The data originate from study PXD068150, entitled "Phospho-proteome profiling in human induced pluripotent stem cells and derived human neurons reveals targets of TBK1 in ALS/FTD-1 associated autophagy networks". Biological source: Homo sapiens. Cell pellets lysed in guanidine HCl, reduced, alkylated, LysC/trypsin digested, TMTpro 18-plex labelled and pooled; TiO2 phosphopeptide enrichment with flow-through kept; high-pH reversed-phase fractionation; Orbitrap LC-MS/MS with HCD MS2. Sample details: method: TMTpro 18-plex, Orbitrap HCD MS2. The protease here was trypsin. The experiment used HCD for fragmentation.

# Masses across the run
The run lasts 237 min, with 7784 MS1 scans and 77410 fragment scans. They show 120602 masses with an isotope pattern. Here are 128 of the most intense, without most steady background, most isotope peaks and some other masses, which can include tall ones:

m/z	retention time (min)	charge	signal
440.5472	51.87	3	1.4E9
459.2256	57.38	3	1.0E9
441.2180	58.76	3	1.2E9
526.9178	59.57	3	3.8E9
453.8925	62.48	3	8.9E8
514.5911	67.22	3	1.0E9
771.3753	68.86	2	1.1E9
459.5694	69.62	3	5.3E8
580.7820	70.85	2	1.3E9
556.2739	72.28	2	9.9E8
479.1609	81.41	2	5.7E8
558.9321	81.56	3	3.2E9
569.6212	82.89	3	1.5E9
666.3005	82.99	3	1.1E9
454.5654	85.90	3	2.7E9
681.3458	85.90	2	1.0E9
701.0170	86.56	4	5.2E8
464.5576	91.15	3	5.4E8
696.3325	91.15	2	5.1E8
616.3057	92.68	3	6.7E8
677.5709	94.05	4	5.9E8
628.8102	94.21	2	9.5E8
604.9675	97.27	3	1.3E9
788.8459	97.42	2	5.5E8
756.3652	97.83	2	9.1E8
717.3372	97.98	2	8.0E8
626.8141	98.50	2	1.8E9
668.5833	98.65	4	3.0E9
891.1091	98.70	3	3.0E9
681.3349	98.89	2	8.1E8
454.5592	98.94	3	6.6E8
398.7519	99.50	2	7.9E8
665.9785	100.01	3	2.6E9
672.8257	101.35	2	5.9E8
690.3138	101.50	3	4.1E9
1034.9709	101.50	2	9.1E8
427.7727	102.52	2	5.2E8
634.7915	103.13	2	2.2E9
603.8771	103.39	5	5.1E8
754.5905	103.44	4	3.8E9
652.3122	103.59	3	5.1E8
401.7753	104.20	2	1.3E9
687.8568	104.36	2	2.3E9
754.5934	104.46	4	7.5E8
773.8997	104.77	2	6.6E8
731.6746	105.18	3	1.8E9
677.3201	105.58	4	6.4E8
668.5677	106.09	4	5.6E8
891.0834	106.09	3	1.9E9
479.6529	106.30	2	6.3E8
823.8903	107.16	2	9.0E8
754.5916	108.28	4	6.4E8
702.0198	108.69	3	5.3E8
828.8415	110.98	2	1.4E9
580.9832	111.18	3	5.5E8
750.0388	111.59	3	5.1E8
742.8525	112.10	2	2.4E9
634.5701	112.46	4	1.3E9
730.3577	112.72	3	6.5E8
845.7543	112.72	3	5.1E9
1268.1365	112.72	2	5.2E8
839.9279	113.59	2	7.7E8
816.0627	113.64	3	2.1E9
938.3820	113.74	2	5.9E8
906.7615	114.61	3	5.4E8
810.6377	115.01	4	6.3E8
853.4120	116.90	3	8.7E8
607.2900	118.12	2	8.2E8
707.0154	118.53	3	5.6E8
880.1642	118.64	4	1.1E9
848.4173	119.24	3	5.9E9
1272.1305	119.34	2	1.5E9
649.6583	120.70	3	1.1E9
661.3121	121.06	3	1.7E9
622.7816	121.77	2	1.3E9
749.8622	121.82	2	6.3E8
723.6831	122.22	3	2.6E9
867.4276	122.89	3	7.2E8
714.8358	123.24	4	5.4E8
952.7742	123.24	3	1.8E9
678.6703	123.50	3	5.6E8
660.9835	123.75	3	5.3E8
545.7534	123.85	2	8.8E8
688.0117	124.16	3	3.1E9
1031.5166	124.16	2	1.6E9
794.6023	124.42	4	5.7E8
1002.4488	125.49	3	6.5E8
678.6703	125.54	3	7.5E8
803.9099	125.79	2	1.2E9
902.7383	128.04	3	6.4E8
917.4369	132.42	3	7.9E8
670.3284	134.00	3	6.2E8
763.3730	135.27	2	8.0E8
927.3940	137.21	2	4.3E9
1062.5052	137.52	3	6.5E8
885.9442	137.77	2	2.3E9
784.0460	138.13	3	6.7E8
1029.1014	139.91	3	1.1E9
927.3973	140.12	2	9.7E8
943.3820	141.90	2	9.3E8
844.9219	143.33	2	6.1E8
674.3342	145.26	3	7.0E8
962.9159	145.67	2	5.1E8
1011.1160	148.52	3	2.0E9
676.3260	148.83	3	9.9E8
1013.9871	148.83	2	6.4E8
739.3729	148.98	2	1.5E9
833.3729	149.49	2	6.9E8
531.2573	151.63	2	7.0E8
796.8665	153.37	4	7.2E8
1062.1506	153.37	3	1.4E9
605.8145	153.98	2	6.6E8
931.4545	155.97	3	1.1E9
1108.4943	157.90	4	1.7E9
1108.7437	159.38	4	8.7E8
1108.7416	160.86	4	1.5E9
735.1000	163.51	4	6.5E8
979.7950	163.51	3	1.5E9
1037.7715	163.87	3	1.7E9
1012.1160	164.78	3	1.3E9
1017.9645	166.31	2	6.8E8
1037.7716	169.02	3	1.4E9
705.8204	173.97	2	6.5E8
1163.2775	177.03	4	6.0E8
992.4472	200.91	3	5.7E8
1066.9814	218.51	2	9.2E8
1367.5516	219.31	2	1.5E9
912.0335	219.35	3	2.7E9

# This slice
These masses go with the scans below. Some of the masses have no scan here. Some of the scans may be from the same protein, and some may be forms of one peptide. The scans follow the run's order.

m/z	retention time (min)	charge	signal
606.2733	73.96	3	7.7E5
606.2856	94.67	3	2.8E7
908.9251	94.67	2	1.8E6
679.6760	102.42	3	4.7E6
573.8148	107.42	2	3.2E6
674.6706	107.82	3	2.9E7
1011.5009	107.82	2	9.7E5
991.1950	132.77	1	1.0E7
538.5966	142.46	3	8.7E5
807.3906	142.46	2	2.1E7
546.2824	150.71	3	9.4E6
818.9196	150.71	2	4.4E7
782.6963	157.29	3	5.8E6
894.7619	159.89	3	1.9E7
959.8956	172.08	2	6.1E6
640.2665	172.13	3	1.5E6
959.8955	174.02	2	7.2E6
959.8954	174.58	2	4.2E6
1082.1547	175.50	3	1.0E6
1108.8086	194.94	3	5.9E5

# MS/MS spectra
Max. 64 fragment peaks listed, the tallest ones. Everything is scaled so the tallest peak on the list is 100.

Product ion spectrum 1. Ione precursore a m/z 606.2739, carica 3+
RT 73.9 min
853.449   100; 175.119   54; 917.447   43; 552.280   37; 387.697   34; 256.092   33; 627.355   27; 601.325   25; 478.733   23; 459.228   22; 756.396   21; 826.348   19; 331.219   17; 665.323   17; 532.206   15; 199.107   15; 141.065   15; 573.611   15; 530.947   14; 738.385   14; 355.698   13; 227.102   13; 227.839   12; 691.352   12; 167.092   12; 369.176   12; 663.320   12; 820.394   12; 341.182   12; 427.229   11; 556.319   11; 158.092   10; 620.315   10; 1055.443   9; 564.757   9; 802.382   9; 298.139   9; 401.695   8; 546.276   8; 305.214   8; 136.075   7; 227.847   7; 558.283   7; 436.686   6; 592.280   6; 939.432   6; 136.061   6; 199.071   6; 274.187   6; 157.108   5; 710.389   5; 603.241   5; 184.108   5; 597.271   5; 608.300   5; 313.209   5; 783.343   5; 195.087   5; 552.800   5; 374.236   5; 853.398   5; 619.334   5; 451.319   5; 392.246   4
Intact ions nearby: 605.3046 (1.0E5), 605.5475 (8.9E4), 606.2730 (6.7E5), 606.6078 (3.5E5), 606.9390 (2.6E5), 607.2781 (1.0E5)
Proposed peptides:
  (tmtpro)-SM(ox)S(ph)GHPEAAQM(ox)VR, very likely
  (tmtpro)-S(ph)M(ox)SGHPEAAQM(ox)VR, long shot
The peaks do not settle the modification site.
Source protein: Cytoskeleton-associated protein 5 (CKAP5, Q14008)
Ions assigned for the first candidate:
y1-H2O: 157.11
y1-NH3: 158.09
y1: 175.12
y2: 274.19
int(PEA): 298.14
intact tag: 305.21
int(PEAA): 369.18
b1: 392.25
b5-H3PO4²⁺: 401.70
y8-CH4SO²⁺: 427.23
y8²⁺: 459.23
y5-CH4SO: 556.32
p-H3PO4³⁺: 573.61
b3-H3PO4: 608.30
y5: 620.32
y6-CH4SO: 627.36
b4-H3PO4: 665.32
y6: 691.35
y7-CH4SO: 756.40
b5-H3PO4: 802.38
y7: 820.39
y8-CH4SO: 853.45
y8: 917.45

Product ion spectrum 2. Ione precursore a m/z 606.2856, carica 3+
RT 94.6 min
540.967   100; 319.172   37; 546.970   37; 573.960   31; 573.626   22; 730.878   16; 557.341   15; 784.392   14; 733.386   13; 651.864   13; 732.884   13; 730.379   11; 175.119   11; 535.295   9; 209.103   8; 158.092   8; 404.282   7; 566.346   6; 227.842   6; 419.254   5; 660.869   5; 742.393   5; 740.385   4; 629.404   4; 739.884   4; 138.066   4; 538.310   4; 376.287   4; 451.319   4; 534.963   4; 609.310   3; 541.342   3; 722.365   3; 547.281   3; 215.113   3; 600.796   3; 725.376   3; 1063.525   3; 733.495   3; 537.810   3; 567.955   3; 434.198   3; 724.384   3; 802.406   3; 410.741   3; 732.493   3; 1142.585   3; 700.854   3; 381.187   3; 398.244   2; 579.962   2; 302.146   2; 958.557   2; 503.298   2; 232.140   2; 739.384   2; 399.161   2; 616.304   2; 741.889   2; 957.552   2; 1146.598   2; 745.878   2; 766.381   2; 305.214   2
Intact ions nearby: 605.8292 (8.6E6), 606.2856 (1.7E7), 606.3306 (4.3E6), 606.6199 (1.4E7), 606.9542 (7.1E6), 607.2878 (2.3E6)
Proposed peptides:
  (tmtpro)-VHAS(ph)RPAS(ph)LDSGR, near certain
Source protein: Girdin (CCDC88A, Q3V6T2)
Ions assigned:
y1-NH3: 158.09
y1: 175.12
y2-NH3: 215.11
y2: 232.14
y3-NH3: 302.15
intact tag: 305.21
y3: 319.17
a1: 376.29
b4-H2O²⁺: 381.19
b1: 404.28
b5-H3PO4²⁺: 419.25
y4: 434.20
b7-H3PO4²⁺: 503.30
b2: 541.34
y5: 547.28
p-H3PO4³⁺: 573.63
p-H3PO4³⁺+i: 573.96
y6-H3PO4: 616.30
b10-H3PO4²⁺: 700.85
y8-H3PO4: 784.39

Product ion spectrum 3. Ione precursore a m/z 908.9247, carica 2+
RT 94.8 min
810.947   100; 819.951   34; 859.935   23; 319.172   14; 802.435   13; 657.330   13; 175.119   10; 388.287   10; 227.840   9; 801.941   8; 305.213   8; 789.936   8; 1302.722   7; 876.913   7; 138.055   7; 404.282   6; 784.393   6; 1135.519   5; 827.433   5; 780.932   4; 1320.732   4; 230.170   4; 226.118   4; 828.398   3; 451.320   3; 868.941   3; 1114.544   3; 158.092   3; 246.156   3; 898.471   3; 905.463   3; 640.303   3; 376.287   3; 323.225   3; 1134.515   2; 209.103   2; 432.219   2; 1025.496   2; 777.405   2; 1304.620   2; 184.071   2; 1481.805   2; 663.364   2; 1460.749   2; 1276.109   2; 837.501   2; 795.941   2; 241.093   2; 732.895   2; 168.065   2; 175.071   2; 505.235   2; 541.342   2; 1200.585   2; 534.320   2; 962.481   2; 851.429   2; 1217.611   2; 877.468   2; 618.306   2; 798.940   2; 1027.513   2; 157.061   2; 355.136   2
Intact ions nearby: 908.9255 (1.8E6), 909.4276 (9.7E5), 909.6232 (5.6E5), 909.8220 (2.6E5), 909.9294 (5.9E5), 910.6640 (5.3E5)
The same neutral mass as scan 2, at another charge and at about the same time. Recurring here: that scan's b1, b2, y1 and y3.
Proposed peptides:
  (tmtpro)-VHAS(ph)RPAS(ph)LDSGR, likely
  (tmtpro)-VHAS(ph)RPASLDS(ph)GR, long shot
The peaks do not settle the modification site.
Source protein: Girdin (CCDC88A, Q3V6T2)
Ions assigned for the first candidate:
y1-NH3: 158.09
y1: 175.12
intact tag: 305.21
y3: 319.17
a1: 376.29
b1: 404.28
b2: 541.34
y8-H3PO4: 784.39
b5-H3PO4: 837.50
p-H3PO4²⁺: 859.94

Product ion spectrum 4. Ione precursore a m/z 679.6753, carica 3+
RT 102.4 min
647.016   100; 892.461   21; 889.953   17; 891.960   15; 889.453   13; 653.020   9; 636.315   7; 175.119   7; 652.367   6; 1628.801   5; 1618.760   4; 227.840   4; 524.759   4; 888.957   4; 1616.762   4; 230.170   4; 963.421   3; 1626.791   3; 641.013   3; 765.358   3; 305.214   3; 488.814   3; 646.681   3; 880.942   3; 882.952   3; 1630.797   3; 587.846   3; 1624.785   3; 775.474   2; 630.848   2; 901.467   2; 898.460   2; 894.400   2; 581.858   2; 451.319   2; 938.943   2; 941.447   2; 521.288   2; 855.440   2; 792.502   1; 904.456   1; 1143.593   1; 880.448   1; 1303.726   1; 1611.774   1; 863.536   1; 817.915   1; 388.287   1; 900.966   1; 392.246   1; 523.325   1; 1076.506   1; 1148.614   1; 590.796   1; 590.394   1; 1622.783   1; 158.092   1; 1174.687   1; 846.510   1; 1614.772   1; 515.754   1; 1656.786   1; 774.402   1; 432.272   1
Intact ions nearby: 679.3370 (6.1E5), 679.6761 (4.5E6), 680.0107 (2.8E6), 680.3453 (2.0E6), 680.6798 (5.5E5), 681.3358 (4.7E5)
Proposed peptides:
  (tmtpro)-SEDEES(ph)LAGQK(tmtpro)R, near certain
Source protein: Microspherule protein 1 (MCRS1, Q96EZ8)
Ions assigned:
y1-NH3: 158.09
y1: 175.12
intact tag: 305.21
b1: 392.25
y5²⁺: 432.27
y6²⁺: 488.81
b2: 521.29
y7-H3PO4²⁺: 523.33
y8-H3PO4²⁺: 587.85
y2-NH3: 590.39
b3: 636.32
p-H3PO4³⁺: 647.02
y9-H3PO4²⁺: 652.37
b4: 765.36
y11-H3PO4²⁺: 774.40
y4-NH3: 775.47
y4: 792.50
y5-NH3: 846.51
y5: 863.54
b5: 894.40
b6-H3PO4: 963.42
b7-H3PO4: 1076.51
y8-H3PO4: 1174.69
y9-H3PO4: 1303.73

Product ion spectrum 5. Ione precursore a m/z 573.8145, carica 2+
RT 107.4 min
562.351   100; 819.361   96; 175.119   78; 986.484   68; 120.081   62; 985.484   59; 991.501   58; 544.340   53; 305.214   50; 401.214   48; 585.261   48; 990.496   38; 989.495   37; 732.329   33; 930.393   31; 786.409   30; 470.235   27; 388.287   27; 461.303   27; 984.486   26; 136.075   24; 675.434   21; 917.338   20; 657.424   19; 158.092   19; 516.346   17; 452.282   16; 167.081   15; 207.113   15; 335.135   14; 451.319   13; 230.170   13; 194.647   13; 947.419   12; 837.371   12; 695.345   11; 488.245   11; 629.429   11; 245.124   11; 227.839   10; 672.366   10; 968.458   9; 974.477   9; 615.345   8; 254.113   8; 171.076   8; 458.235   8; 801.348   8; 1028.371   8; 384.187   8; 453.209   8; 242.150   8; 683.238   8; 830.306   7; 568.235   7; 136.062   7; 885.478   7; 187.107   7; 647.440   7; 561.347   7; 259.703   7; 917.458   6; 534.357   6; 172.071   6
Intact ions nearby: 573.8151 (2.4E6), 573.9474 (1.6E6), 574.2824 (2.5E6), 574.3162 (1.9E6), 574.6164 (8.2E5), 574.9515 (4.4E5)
Proposed peptides:
  (tmtpro)-FYGNVSR, near certain
Source protein: Histone-lysine N-methyltransferase EHMT1 (EHMT1, Q9H9B1)
Ions assigned:
immonium F: 120.08
immonium Y: 136.08
y1-NH3: 158.09
y1: 175.12
y2-NH3: 245.12
intact tag: 305.21
b1: 452.28
y4-NH3: 458.24
b2: 615.35
b3: 672.37
y6: 695.35
b4: 786.41
b5: 885.48

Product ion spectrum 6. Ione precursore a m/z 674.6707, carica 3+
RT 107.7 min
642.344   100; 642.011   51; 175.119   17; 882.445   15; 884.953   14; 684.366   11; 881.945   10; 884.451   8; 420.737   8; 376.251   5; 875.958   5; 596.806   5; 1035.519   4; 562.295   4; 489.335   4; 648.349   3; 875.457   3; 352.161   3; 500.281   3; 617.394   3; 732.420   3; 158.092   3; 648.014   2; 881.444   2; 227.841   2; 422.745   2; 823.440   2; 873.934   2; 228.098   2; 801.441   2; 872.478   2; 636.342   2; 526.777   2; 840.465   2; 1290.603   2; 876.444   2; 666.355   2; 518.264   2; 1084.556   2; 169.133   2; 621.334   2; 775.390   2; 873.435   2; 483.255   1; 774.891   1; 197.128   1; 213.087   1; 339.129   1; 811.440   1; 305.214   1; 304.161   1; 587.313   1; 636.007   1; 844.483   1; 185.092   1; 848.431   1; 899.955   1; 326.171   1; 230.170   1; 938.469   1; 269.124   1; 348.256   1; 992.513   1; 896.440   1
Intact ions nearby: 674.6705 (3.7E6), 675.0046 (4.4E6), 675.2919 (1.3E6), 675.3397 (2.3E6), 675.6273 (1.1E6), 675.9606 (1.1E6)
Proposed peptides:
  (tmtpro)-ALQDS(ph)APDRPSPVER, near certain
Source protein: Histone-lysine N-methyltransferase EHMT1 (EHMT1, Q9H9B1)
Ions assigned:
y1-NH3: 158.09
int(PV-CO): 169.13
y1: 175.12
int(PS): 185.09
int(PV): 197.13
int(PD): 213.09
y2: 304.16
intact tag: 305.21
int(PVE): 326.17
a1: 348.26
b1: 376.25
y7²⁺: 420.74
y4-NH3: 483.26
b2: 489.34
y4: 500.28
y9-NH3²⁺: 518.26
y9²⁺: 526.78
y10²⁺: 562.30
y5: 587.31
y11-H3PO4²⁺: 596.81
b3: 617.39
p-H3PO4³⁺: 642.01
p-H3PO4³⁺+i: 642.34
y6-H2O: 666.36
y6: 684.37
b4: 732.42
y14-H3PO4²⁺: 774.89
y14-H3PO4²⁺+i: 775.39
b5-H3PO4: 801.44
y7-NH3: 823.44
y7: 840.47
b6-H3PO4: 872.48
b14-H3PO4²⁺: 875.46
b14-H3PO4²⁺+i: 875.96
y8-NH3: 938.47
y9-NH3: 1035.52
b8-H3PO4: 1084.56

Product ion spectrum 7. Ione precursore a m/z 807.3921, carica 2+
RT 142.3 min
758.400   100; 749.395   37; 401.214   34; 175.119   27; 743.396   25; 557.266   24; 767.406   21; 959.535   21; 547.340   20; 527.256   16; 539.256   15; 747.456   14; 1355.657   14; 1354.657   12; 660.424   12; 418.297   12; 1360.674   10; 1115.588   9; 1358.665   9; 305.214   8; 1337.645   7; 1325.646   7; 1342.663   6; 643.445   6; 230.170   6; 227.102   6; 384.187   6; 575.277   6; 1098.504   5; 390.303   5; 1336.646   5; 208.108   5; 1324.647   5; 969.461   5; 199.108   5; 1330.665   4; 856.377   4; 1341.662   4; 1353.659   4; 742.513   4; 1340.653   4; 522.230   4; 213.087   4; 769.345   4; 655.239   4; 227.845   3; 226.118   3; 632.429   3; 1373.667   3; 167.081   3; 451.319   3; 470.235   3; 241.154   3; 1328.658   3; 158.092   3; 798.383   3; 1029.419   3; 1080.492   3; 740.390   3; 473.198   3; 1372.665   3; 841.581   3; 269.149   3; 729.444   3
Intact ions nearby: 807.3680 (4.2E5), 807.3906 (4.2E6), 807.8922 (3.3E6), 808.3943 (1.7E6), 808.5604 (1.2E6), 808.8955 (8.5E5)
Proposed peptides:
  (tmtpro)-LEISPDSS(ph)PER, very likely
Source protein: Plakophilin-2 (PKP2, Q99959)
Ions assigned:
y1-NH3: 158.09
y1: 175.12
int(PE-CO): 199.11
int(PD): 213.09
int(PE): 227.10
intact tag: 305.21
y3-NH3: 384.19
a1: 390.30
y3: 401.21
b1: 418.30
y4-H3PO4: 470.24
b2: 547.34
y5-H3PO4: 557.27
a3: 632.43
y5: 655.24
b3: 660.42
b4-H2O: 729.44
b4: 747.46
p-H3PO4²⁺: 758.40
y7-H3PO4: 769.35
p-H2O²⁺: 798.38
y8-H3PO4: 856.38
b6: 959.54
y9-H3PO4: 969.46
y10-H3PO4: 1098.50
b8-H3PO4: 1115.59

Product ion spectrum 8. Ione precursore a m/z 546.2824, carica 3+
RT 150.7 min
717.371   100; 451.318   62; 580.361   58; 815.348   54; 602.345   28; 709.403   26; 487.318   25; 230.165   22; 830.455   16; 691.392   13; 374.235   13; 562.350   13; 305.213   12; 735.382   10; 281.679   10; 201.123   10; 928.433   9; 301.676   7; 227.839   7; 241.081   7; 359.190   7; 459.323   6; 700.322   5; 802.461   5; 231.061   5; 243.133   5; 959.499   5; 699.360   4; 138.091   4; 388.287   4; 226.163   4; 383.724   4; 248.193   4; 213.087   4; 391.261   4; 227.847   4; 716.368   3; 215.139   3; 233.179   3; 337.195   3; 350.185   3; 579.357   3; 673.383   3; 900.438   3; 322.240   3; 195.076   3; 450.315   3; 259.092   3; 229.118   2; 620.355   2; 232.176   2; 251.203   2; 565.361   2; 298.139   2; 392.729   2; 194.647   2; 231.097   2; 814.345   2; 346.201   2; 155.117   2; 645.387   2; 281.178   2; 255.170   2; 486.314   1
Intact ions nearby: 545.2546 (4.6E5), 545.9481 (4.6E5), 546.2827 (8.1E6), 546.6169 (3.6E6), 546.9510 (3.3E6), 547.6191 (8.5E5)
Proposed peptides:
  (tmtpro)-S(ph)IDDLEEK(tmtpro), near certain
Source protein: Isoform 2 of Tropomyosin alpha-1 chain (TPM1, P09493-2) (or a close relative)
Ions assigned:
int(ID-CO): 201.12
int(LE-CO): 215.14
y1²⁺: 226.16
int(ID): 229.12
int(DD): 231.06
int(EE-CO): 231.10
int(EE-H2O): 241.08
int(LE): 243.13
int(EE): 259.09
y2-H2O²⁺: 281.68
intact tag: 305.21
y3-H2O²⁺: 346.20
y1: 451.32
b2-H3PO4: 487.32
y2-H2O: 562.35
y2: 580.36
b3-H3PO4: 602.35
y3-H2O: 691.39
b3: 700.32
y3: 709.40
b4-H3PO4: 717.37
b4: 815.35
b5-H3PO4: 830.46
a5: 900.44
b5: 928.43
b6-H3PO4: 959.50

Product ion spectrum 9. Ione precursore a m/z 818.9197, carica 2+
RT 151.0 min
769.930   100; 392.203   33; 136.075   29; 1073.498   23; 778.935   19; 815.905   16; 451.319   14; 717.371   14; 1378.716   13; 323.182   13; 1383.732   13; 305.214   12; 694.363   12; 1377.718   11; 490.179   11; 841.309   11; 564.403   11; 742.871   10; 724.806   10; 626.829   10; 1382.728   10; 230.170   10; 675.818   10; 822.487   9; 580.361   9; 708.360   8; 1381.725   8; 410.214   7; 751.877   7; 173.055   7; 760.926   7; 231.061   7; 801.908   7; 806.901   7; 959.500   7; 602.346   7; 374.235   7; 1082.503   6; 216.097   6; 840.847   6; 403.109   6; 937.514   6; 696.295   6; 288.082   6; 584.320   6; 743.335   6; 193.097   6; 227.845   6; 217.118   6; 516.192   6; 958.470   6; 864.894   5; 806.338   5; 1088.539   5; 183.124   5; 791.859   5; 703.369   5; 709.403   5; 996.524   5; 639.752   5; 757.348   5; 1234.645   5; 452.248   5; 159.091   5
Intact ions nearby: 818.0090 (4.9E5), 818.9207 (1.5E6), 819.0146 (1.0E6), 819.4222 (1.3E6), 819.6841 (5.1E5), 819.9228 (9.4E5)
Same neutral mass as scan 8, at another charge and at about the same time. The peaks in common include that scan's y1, y2 and y3.
Proposed peptides:
  (tmtpro)-S(ph)IDDLEEK(tmtpro), near certain
Source protein: Isoform 2 of Tropomyosin alpha-1 chain (TPM1, P09493-2) (or a close relative)
Ions assigned:
intact tag: 305.21
y1: 451.32
y2: 580.36
b3-H3PO4: 602.35
y3: 709.40
b4-H3PO4: 717.37
p-H3PO4²⁺: 769.93
y4: 822.49
y5: 937.51
b6-H3PO4: 959.50
b7-H3PO4: 1088.54

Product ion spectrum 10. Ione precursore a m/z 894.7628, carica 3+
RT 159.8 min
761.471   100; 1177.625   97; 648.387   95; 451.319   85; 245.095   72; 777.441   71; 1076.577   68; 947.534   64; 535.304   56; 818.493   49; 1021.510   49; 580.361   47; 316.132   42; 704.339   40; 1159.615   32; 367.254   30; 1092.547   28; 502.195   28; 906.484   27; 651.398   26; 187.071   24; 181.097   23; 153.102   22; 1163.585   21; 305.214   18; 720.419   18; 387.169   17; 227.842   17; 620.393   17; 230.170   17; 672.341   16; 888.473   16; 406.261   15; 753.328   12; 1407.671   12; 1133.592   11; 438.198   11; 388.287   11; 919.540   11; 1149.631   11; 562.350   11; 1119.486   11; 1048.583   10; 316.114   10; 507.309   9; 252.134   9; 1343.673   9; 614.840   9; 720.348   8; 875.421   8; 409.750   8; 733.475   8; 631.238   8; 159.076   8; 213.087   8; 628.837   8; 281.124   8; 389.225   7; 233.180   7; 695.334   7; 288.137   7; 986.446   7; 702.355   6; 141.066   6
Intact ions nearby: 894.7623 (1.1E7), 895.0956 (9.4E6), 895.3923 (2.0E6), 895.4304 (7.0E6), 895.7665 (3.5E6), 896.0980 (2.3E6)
Proposed peptides:
  (tmtpro)-TELLGEETPM(ox)AADEGS(ph)AEK(tmtpro), near certain
Source protein: Histone-lysine N-methyltransferase EHMT1 (EHMT1, Q9H9B1)
Ions assigned:
int(GE-CO): 159.08
int(GE): 187.07
int(PM(ox)): 245.10
intact tag: 305.21
int(GEE): 316.11
int(PM(ox)A): 316.13
int(PM(ox)AA): 387.17
y5-H3PO4²⁺: 389.23
b1: 406.26
y1: 451.32
int(PM(ox)AAD): 502.20
a2: 507.31
b2: 535.30
y2-H2O: 562.35
y2: 580.36
a3: 620.39
int(PM(ox)AADE): 631.24
b3: 648.39
y3: 651.40
y11-H3PO4²⁺: 704.34
y4-H3PO4: 720.42
a4: 733.48
y11²⁺: 753.33
b4: 761.47
y5-H3PO4: 777.44
b5: 818.49
y5: 875.42
y6-H3PO4: 906.48
a6: 919.54
b6: 947.53
y6-H2O: 986.45
y7-H3PO4: 1021.51
a7: 1048.58
b7: 1076.58
y8-H3PO4: 1092.55
y7: 1119.49
a8: 1149.63
b8-H2O: 1159.62
y9-H3PO4: 1163.59
b8: 1177.63
y11-H3PO4: 1407.67

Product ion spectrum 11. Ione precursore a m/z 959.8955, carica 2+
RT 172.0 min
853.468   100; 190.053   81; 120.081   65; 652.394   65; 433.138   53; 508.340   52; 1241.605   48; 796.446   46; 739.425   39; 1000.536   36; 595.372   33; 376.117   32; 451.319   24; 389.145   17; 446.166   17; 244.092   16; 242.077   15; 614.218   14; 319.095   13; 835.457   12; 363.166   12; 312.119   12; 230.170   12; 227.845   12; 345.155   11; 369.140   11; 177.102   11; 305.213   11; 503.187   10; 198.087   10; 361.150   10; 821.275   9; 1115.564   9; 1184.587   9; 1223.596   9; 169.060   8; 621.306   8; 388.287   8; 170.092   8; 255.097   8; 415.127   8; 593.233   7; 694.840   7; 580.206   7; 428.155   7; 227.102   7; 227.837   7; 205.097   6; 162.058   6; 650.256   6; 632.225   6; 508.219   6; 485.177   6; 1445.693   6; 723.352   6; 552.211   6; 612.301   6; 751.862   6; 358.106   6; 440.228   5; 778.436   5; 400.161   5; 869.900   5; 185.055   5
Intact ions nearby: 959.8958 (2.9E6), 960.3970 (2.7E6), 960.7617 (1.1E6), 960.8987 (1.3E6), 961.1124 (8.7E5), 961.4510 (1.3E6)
Proposed peptides:
  (ac)-M(ox)EGGFGS(ph)DFGGSGSGK(tmtpro), near certain
Source protein: Mitochondrial import inner membrane translocase subunit Tim13 (TIMM13, Q9Y5L4)
Ions assigned:
immonium F: 120.08
a1: 162.06
int(GF-CO): 177.10
b1: 190.05
int(GF): 205.10
int(EGG): 244.09
b2-CH4SO: 255.10
intact tag: 305.21
b3-CH4SO: 312.12
b2: 319.10
b3-H2O: 358.11
b4-CH4SO: 369.14
b3: 376.12
b4-H2O: 415.13
b4: 433.14
y1: 451.32
y2: 508.34
a5: 552.21
b5: 580.21
y3: 595.37
y11-H3PO4²⁺: 621.31
y4: 652.39
y12-H3PO4²⁺: 694.84
y13-H3PO4²⁺: 723.35
y5: 739.43
y14-H3PO4²⁺: 751.86
y6-H2O: 778.44
y6: 796.45
b8-H3PO4: 821.28
y7-H2O: 835.46
y7: 853.47
y8: 1000.54
y9: 1115.56
y10-H3PO4: 1184.59
y11-H3PO4: 1241.61
y13-H3PO4: 1445.69

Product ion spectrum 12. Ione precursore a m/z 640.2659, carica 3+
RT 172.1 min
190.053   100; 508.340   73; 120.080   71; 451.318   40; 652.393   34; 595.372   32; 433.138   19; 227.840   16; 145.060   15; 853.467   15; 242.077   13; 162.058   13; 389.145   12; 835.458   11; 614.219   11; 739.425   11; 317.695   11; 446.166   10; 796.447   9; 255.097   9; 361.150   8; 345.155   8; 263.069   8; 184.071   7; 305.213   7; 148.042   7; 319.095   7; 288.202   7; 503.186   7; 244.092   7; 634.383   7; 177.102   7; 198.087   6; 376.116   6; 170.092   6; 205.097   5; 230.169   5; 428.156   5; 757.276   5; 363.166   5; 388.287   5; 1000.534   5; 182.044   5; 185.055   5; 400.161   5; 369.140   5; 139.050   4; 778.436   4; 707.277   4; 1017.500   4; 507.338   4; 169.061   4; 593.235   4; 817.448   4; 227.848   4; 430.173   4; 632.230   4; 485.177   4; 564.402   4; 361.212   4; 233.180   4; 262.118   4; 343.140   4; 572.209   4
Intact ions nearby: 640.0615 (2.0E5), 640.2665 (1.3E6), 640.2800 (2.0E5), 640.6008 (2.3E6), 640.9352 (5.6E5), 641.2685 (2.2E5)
The same neutral mass as scan 11, in a different charge state and at about the same time. Shared peaks include scan 11's y1, y2, y3, y4, y5, y6, y7 and y8.
Proposed peptides:
  (ac)-M(ox)EGGFGS(ph)DFGGSGSGK(tmtpro), near certain
Source protein: Mitochondrial import inner membrane translocase subunit Tim13 (TIMM13, Q9Y5L4)
Ions assigned:
immonium F: 120.08
int(GS): 145.06
a1: 162.06
int(GF-CO): 177.10
b1: 190.05
int(GF): 205.10
int(EGG): 244.09
b2-CH4SO: 255.10
int(GGF): 262.12
intact tag: 305.21
y4-H2O²⁺: 317.70
b2: 319.10
y5-H2O²⁺: 361.21
b4-CH4SO: 369.14
b3: 376.12
b4: 433.14
y1: 451.32
y2: 508.34
y3: 595.37
y4-H2O: 634.38
y4: 652.39
y5: 739.43
y6-H2O: 778.44
y6: 796.45
y7-H2O: 835.46
y7: 853.47
y8: 1000.53

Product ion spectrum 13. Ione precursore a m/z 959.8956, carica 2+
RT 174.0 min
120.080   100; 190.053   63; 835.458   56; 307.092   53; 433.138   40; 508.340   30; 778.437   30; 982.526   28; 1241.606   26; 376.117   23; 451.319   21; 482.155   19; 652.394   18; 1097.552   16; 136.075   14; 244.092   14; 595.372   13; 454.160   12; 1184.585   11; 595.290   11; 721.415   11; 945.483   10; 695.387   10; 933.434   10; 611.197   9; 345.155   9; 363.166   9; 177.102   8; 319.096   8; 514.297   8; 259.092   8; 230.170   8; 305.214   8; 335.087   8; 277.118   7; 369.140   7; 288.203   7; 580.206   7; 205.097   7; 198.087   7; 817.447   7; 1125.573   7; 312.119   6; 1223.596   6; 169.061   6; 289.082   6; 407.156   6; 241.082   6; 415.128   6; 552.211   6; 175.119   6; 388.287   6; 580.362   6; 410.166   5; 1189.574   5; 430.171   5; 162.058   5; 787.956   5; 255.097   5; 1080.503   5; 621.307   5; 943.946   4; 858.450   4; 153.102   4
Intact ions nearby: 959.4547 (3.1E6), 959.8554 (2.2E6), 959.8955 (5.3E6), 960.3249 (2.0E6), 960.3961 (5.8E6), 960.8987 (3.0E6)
Same precursor as scan 11, but 2 min later. A modification may sit on another residue here, which would move the fragments between the two sites. The peaks in common include that scan's b2, b3, b4, b5, y1, y2, y3 and y4.
Proposed peptides:
  (ac)-M(ox)EGGFGSDFGGS(ph)GSGK(tmtpro), near certain
Source protein: Mitochondrial import inner membrane translocase subunit Tim13 (TIMM13, Q9Y5L4)
Ions assigned:
immonium F: 120.08
a1: 162.06
int(GF-CO): 177.10
b1: 190.05
int(GF): 205.10
int(EGG): 244.09
b2-CH4SO: 255.10
intact tag: 305.21
b3-CH4SO: 312.12
b2: 319.10
b4-CH4SO: 369.14
b3: 376.12
int(FGSD): 407.16
b4-H2O: 415.13
b4: 433.14
y1: 451.32
y2: 508.34
a5: 552.21
b5: 580.21
y3: 595.37
y11-H3PO4²⁺: 621.31
y4: 652.39
y5-H3PO4: 721.42
y6-H3PO4: 778.44
y7-H3PO4: 835.46
y7: 933.43
y8-H3PO4: 982.53
y8: 1080.50
y9-H3PO4: 1097.55
y10-H3PO4: 1184.59
y11-H3PO4: 1241.61

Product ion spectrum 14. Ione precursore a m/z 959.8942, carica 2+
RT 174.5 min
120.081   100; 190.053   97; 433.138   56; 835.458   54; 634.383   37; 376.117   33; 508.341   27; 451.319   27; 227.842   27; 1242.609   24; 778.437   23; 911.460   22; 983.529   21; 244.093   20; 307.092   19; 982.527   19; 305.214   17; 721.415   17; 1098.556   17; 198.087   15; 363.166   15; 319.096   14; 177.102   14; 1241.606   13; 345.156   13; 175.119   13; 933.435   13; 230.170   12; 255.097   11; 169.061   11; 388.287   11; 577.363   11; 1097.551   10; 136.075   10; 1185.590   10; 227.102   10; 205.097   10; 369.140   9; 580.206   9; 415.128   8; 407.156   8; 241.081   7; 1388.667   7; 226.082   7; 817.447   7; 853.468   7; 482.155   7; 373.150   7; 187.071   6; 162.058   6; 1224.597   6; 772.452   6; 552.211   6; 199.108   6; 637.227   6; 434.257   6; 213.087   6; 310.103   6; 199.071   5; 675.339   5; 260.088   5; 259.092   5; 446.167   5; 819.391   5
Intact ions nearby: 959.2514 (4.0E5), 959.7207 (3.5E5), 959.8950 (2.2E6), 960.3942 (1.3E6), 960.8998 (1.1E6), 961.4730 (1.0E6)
The same neutral mass as scan 12, in a different charge state, but 2 min later. A modification may sit on another residue here, which would move the fragments between the two sites. Recurring here: that scan's b1, b2, b3, b4, y1 and y2.
Proposed peptides:
  (ac)-M(ox)EGGFGSDFGGSGS(ph)GK(tmtpro), near certain
Source protein: Mitochondrial import inner membrane translocase subunit Tim13 (TIMM13, Q9Y5L4)
Ions assigned:
immonium F: 120.08
a1: 162.06
int(EG-H2O): 169.06
int(GF-CO): 177.10
int(EG): 187.07
b1: 190.05
int(GF): 205.10
int(EGG-H2O): 226.08
int(EGG): 244.09
b2-CH4SO: 255.10
int(GSD): 260.09
intact tag: 305.21
b2: 319.10
b4-CH4SO: 369.14
b3: 376.12
int(FGSD): 407.16
b4-H2O: 415.13
b4: 433.14
y1: 451.32
y2: 508.34
a5: 552.21
y3-H3PO4: 577.36
b5: 580.21
y4-H3PO4: 634.38
b6: 637.23
y3: 675.34
y5-H3PO4: 721.42
y6-H3PO4: 778.44
y5: 819.39
y7-H3PO4: 835.46
y7: 933.44
y8-H3PO4: 982.53
y8-H3PO4+i: 983.53
y9-H3PO4: 1097.55
y11-H3PO4: 1241.61
y12-H3PO4: 1388.67

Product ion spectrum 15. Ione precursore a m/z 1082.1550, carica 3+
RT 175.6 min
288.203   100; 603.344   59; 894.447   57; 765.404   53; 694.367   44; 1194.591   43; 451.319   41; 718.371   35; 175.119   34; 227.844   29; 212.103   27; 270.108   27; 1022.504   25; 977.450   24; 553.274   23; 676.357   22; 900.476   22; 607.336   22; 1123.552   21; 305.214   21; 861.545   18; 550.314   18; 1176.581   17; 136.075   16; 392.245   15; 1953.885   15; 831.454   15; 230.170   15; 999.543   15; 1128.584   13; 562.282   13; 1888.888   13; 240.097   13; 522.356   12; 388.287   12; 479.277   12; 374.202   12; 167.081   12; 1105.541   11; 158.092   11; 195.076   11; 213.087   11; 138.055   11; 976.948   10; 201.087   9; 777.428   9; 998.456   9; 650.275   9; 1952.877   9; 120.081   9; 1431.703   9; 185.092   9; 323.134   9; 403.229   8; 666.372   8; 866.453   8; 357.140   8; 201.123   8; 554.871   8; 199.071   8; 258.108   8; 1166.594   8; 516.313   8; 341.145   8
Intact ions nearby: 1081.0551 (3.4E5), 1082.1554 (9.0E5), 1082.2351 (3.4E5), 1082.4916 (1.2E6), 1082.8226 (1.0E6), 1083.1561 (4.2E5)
Proposed peptides:
  (tmtpro)-SSAGSAEQTAPGDSTGYM(ox)EVS(ph)LDSLDLR, near certain
Source protein: Histone-lysine N-methyltransferase EHMT1 (EHMT1, Q9H9B1)
Ions assigned:
immonium Y: 136.08
y1-NH3: 158.09
y1: 175.12
int(AE): 201.09
int(SL): 201.12
int(EQ-H2O): 240.10
int(EQ): 258.11
int(PGD): 270.11
y2: 288.20
intact tag: 305.21
int(APGD): 341.15
int(PGDS): 357.14
b1: 392.25
y3: 403.23
b2: 479.28
y4: 516.31
b3: 550.31
y5: 603.34
b4: 607.34
a5: 666.37
b5-H2O: 676.36
b5: 694.37
y6: 718.37
b6: 765.40
y7: 831.45
a7: 866.45
b7: 894.45
y8-H3PO4: 900.48
y18-H3PO4²⁺: 976.95
y8: 998.46
y9-H3PO4: 999.54
b8: 1022.50
b9-H2O: 1105.54
b9: 1123.55
y10-H3PO4: 1128.58
a10: 1166.59
b10-H2O: 1176.58
b10: 1194.59
y18-H3PO4: 1952.88
y18-H3PO4+i: 1953.89

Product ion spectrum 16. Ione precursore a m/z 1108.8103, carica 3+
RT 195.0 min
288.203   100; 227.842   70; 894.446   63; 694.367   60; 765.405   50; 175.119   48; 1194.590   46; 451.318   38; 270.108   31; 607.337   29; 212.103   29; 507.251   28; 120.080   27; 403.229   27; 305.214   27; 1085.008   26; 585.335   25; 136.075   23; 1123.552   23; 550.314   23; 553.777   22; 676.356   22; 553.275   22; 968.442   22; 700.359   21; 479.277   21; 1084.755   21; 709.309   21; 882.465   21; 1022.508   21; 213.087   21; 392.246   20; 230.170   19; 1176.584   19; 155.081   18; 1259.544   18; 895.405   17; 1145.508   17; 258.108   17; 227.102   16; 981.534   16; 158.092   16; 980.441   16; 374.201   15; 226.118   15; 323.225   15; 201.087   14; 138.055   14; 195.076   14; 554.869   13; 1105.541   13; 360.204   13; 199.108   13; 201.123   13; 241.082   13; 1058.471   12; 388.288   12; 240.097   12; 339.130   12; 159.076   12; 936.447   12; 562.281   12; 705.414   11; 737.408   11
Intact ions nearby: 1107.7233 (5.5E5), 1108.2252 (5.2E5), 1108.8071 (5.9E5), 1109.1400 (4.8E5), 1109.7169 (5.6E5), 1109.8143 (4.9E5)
Compared with scan 15, this peptide measures about 79.97 Da heavier. Recurring here: scan 15's b6, b7, b8, b9, b10, y1, y2 and y3.
Proposed peptides:
  (tmtpro)-SSAGSAEQTAPGDSTGYM(ox)EVS(ph)LDS(ph)LDLR, very likely
Source protein: Histone-lysine N-methyltransferase EHMT1 (EHMT1, Q9H9B1)
Ions assigned:
immonium Y: 136.08
int(PG): 155.08
y1-NH3: 158.09
int(SA): 159.08
y1: 175.12
int(AE): 201.09
int(APG): 226.12
int(EQ-H2O): 240.10
int(EQ): 258.11
int(PGD): 270.11
y2: 288.20
intact tag: 305.21
b1: 392.25
y3: 403.23
b2: 479.28
b3: 550.31
y5-H3PO4: 585.34
b4: 607.34
b5-H2O: 676.36
b5: 694.37
y6-H3PO4: 700.36
a6: 737.41
b6: 765.41
b7: 894.45
y8-H3PO4: 980.44
b8: 1022.51
b9-H2O: 1105.54
b9: 1123.55
b10-H2O: 1176.58
b10: 1194.59

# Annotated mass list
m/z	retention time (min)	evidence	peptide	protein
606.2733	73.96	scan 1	(tmtpro)-SM(ox)S(ph)GHPEAAQM(ox)VR (site uncertain)	CKAP5
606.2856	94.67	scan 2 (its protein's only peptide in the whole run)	(tmtpro)-VHAS(ph)RPAS(ph)LDSGR	CCDC88A (rests on one peptide)
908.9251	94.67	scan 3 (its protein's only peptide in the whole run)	(tmtpro)-VHAS(ph)RPAS(ph)LDSGR (site uncertain)	CCDC88A (rests on one peptide)
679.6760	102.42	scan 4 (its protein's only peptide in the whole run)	(tmtpro)-SEDEES(ph)LAGQK(tmtpro)R	MCRS1 (rests on one peptide)
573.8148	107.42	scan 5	(tmtpro)-FYGNVSR	EHMT1
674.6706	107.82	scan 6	(tmtpro)-ALQDS(ph)APDRPSPVER	EHMT1
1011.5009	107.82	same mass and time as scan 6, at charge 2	(tmtpro)-ALQDS(ph)APDRPSPVER	EHMT1
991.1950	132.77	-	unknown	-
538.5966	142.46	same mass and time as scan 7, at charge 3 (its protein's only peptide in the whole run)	(tmtpro)-LEISPDSS(ph)PER	PKP2 (rests on one peptide)
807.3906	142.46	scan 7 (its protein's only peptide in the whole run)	(tmtpro)-LEISPDSS(ph)PER	PKP2 (rests on one peptide)
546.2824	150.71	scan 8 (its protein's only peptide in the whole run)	(tmtpro)-S(ph)IDDLEEK(tmtpro)	TPM1 (or a close relative) (rests on one peptide)
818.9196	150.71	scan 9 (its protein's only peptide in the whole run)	(tmtpro)-S(ph)IDDLEEK(tmtpro)	TPM1 (or a close relative) (rests on one peptide)
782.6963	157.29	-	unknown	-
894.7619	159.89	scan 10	(tmtpro)-TELLGEETPM(ox)AADEGS(ph)AEK(tmtpro)	EHMT1
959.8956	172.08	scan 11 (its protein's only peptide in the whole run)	(ac)-M(ox)EGGFGS(ph)DFGGSGSGK(tmtpro)	TIMM13 (rests on one peptide)
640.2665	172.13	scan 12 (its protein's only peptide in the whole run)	(ac)-M(ox)EGGFGS(ph)DFGGSGSGK(tmtpro)	TIMM13 (rests on one peptide)
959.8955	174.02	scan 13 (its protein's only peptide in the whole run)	(ac)-M(ox)EGGFGSDFGGS(ph)GSGK(tmtpro)	TIMM13 (rests on one peptide)
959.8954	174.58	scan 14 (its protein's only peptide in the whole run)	(ac)-M(ox)EGGFGSDFGGSGS(ph)GK(tmtpro)	TIMM13 (rests on one peptide)
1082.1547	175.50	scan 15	(tmtpro)-SSAGSAEQTAPGDSTGYM(ox)EVS(ph)LDSLDLR	EHMT1
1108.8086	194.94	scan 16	(tmtpro)-SSAGSAEQTAPGDSTGYM(ox)EVS(ph)LDS(ph)LDLR	EHMT1

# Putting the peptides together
- Scans 5, 6, 10, 15 and 16: 4 peptides of Histone-lysine N-methyltransferase EHMT1 (EHMT1, Q9H9B1). These scans cover residues 23-41, 463-490, 994-1008 and 1191-1197 of its 1298 residues.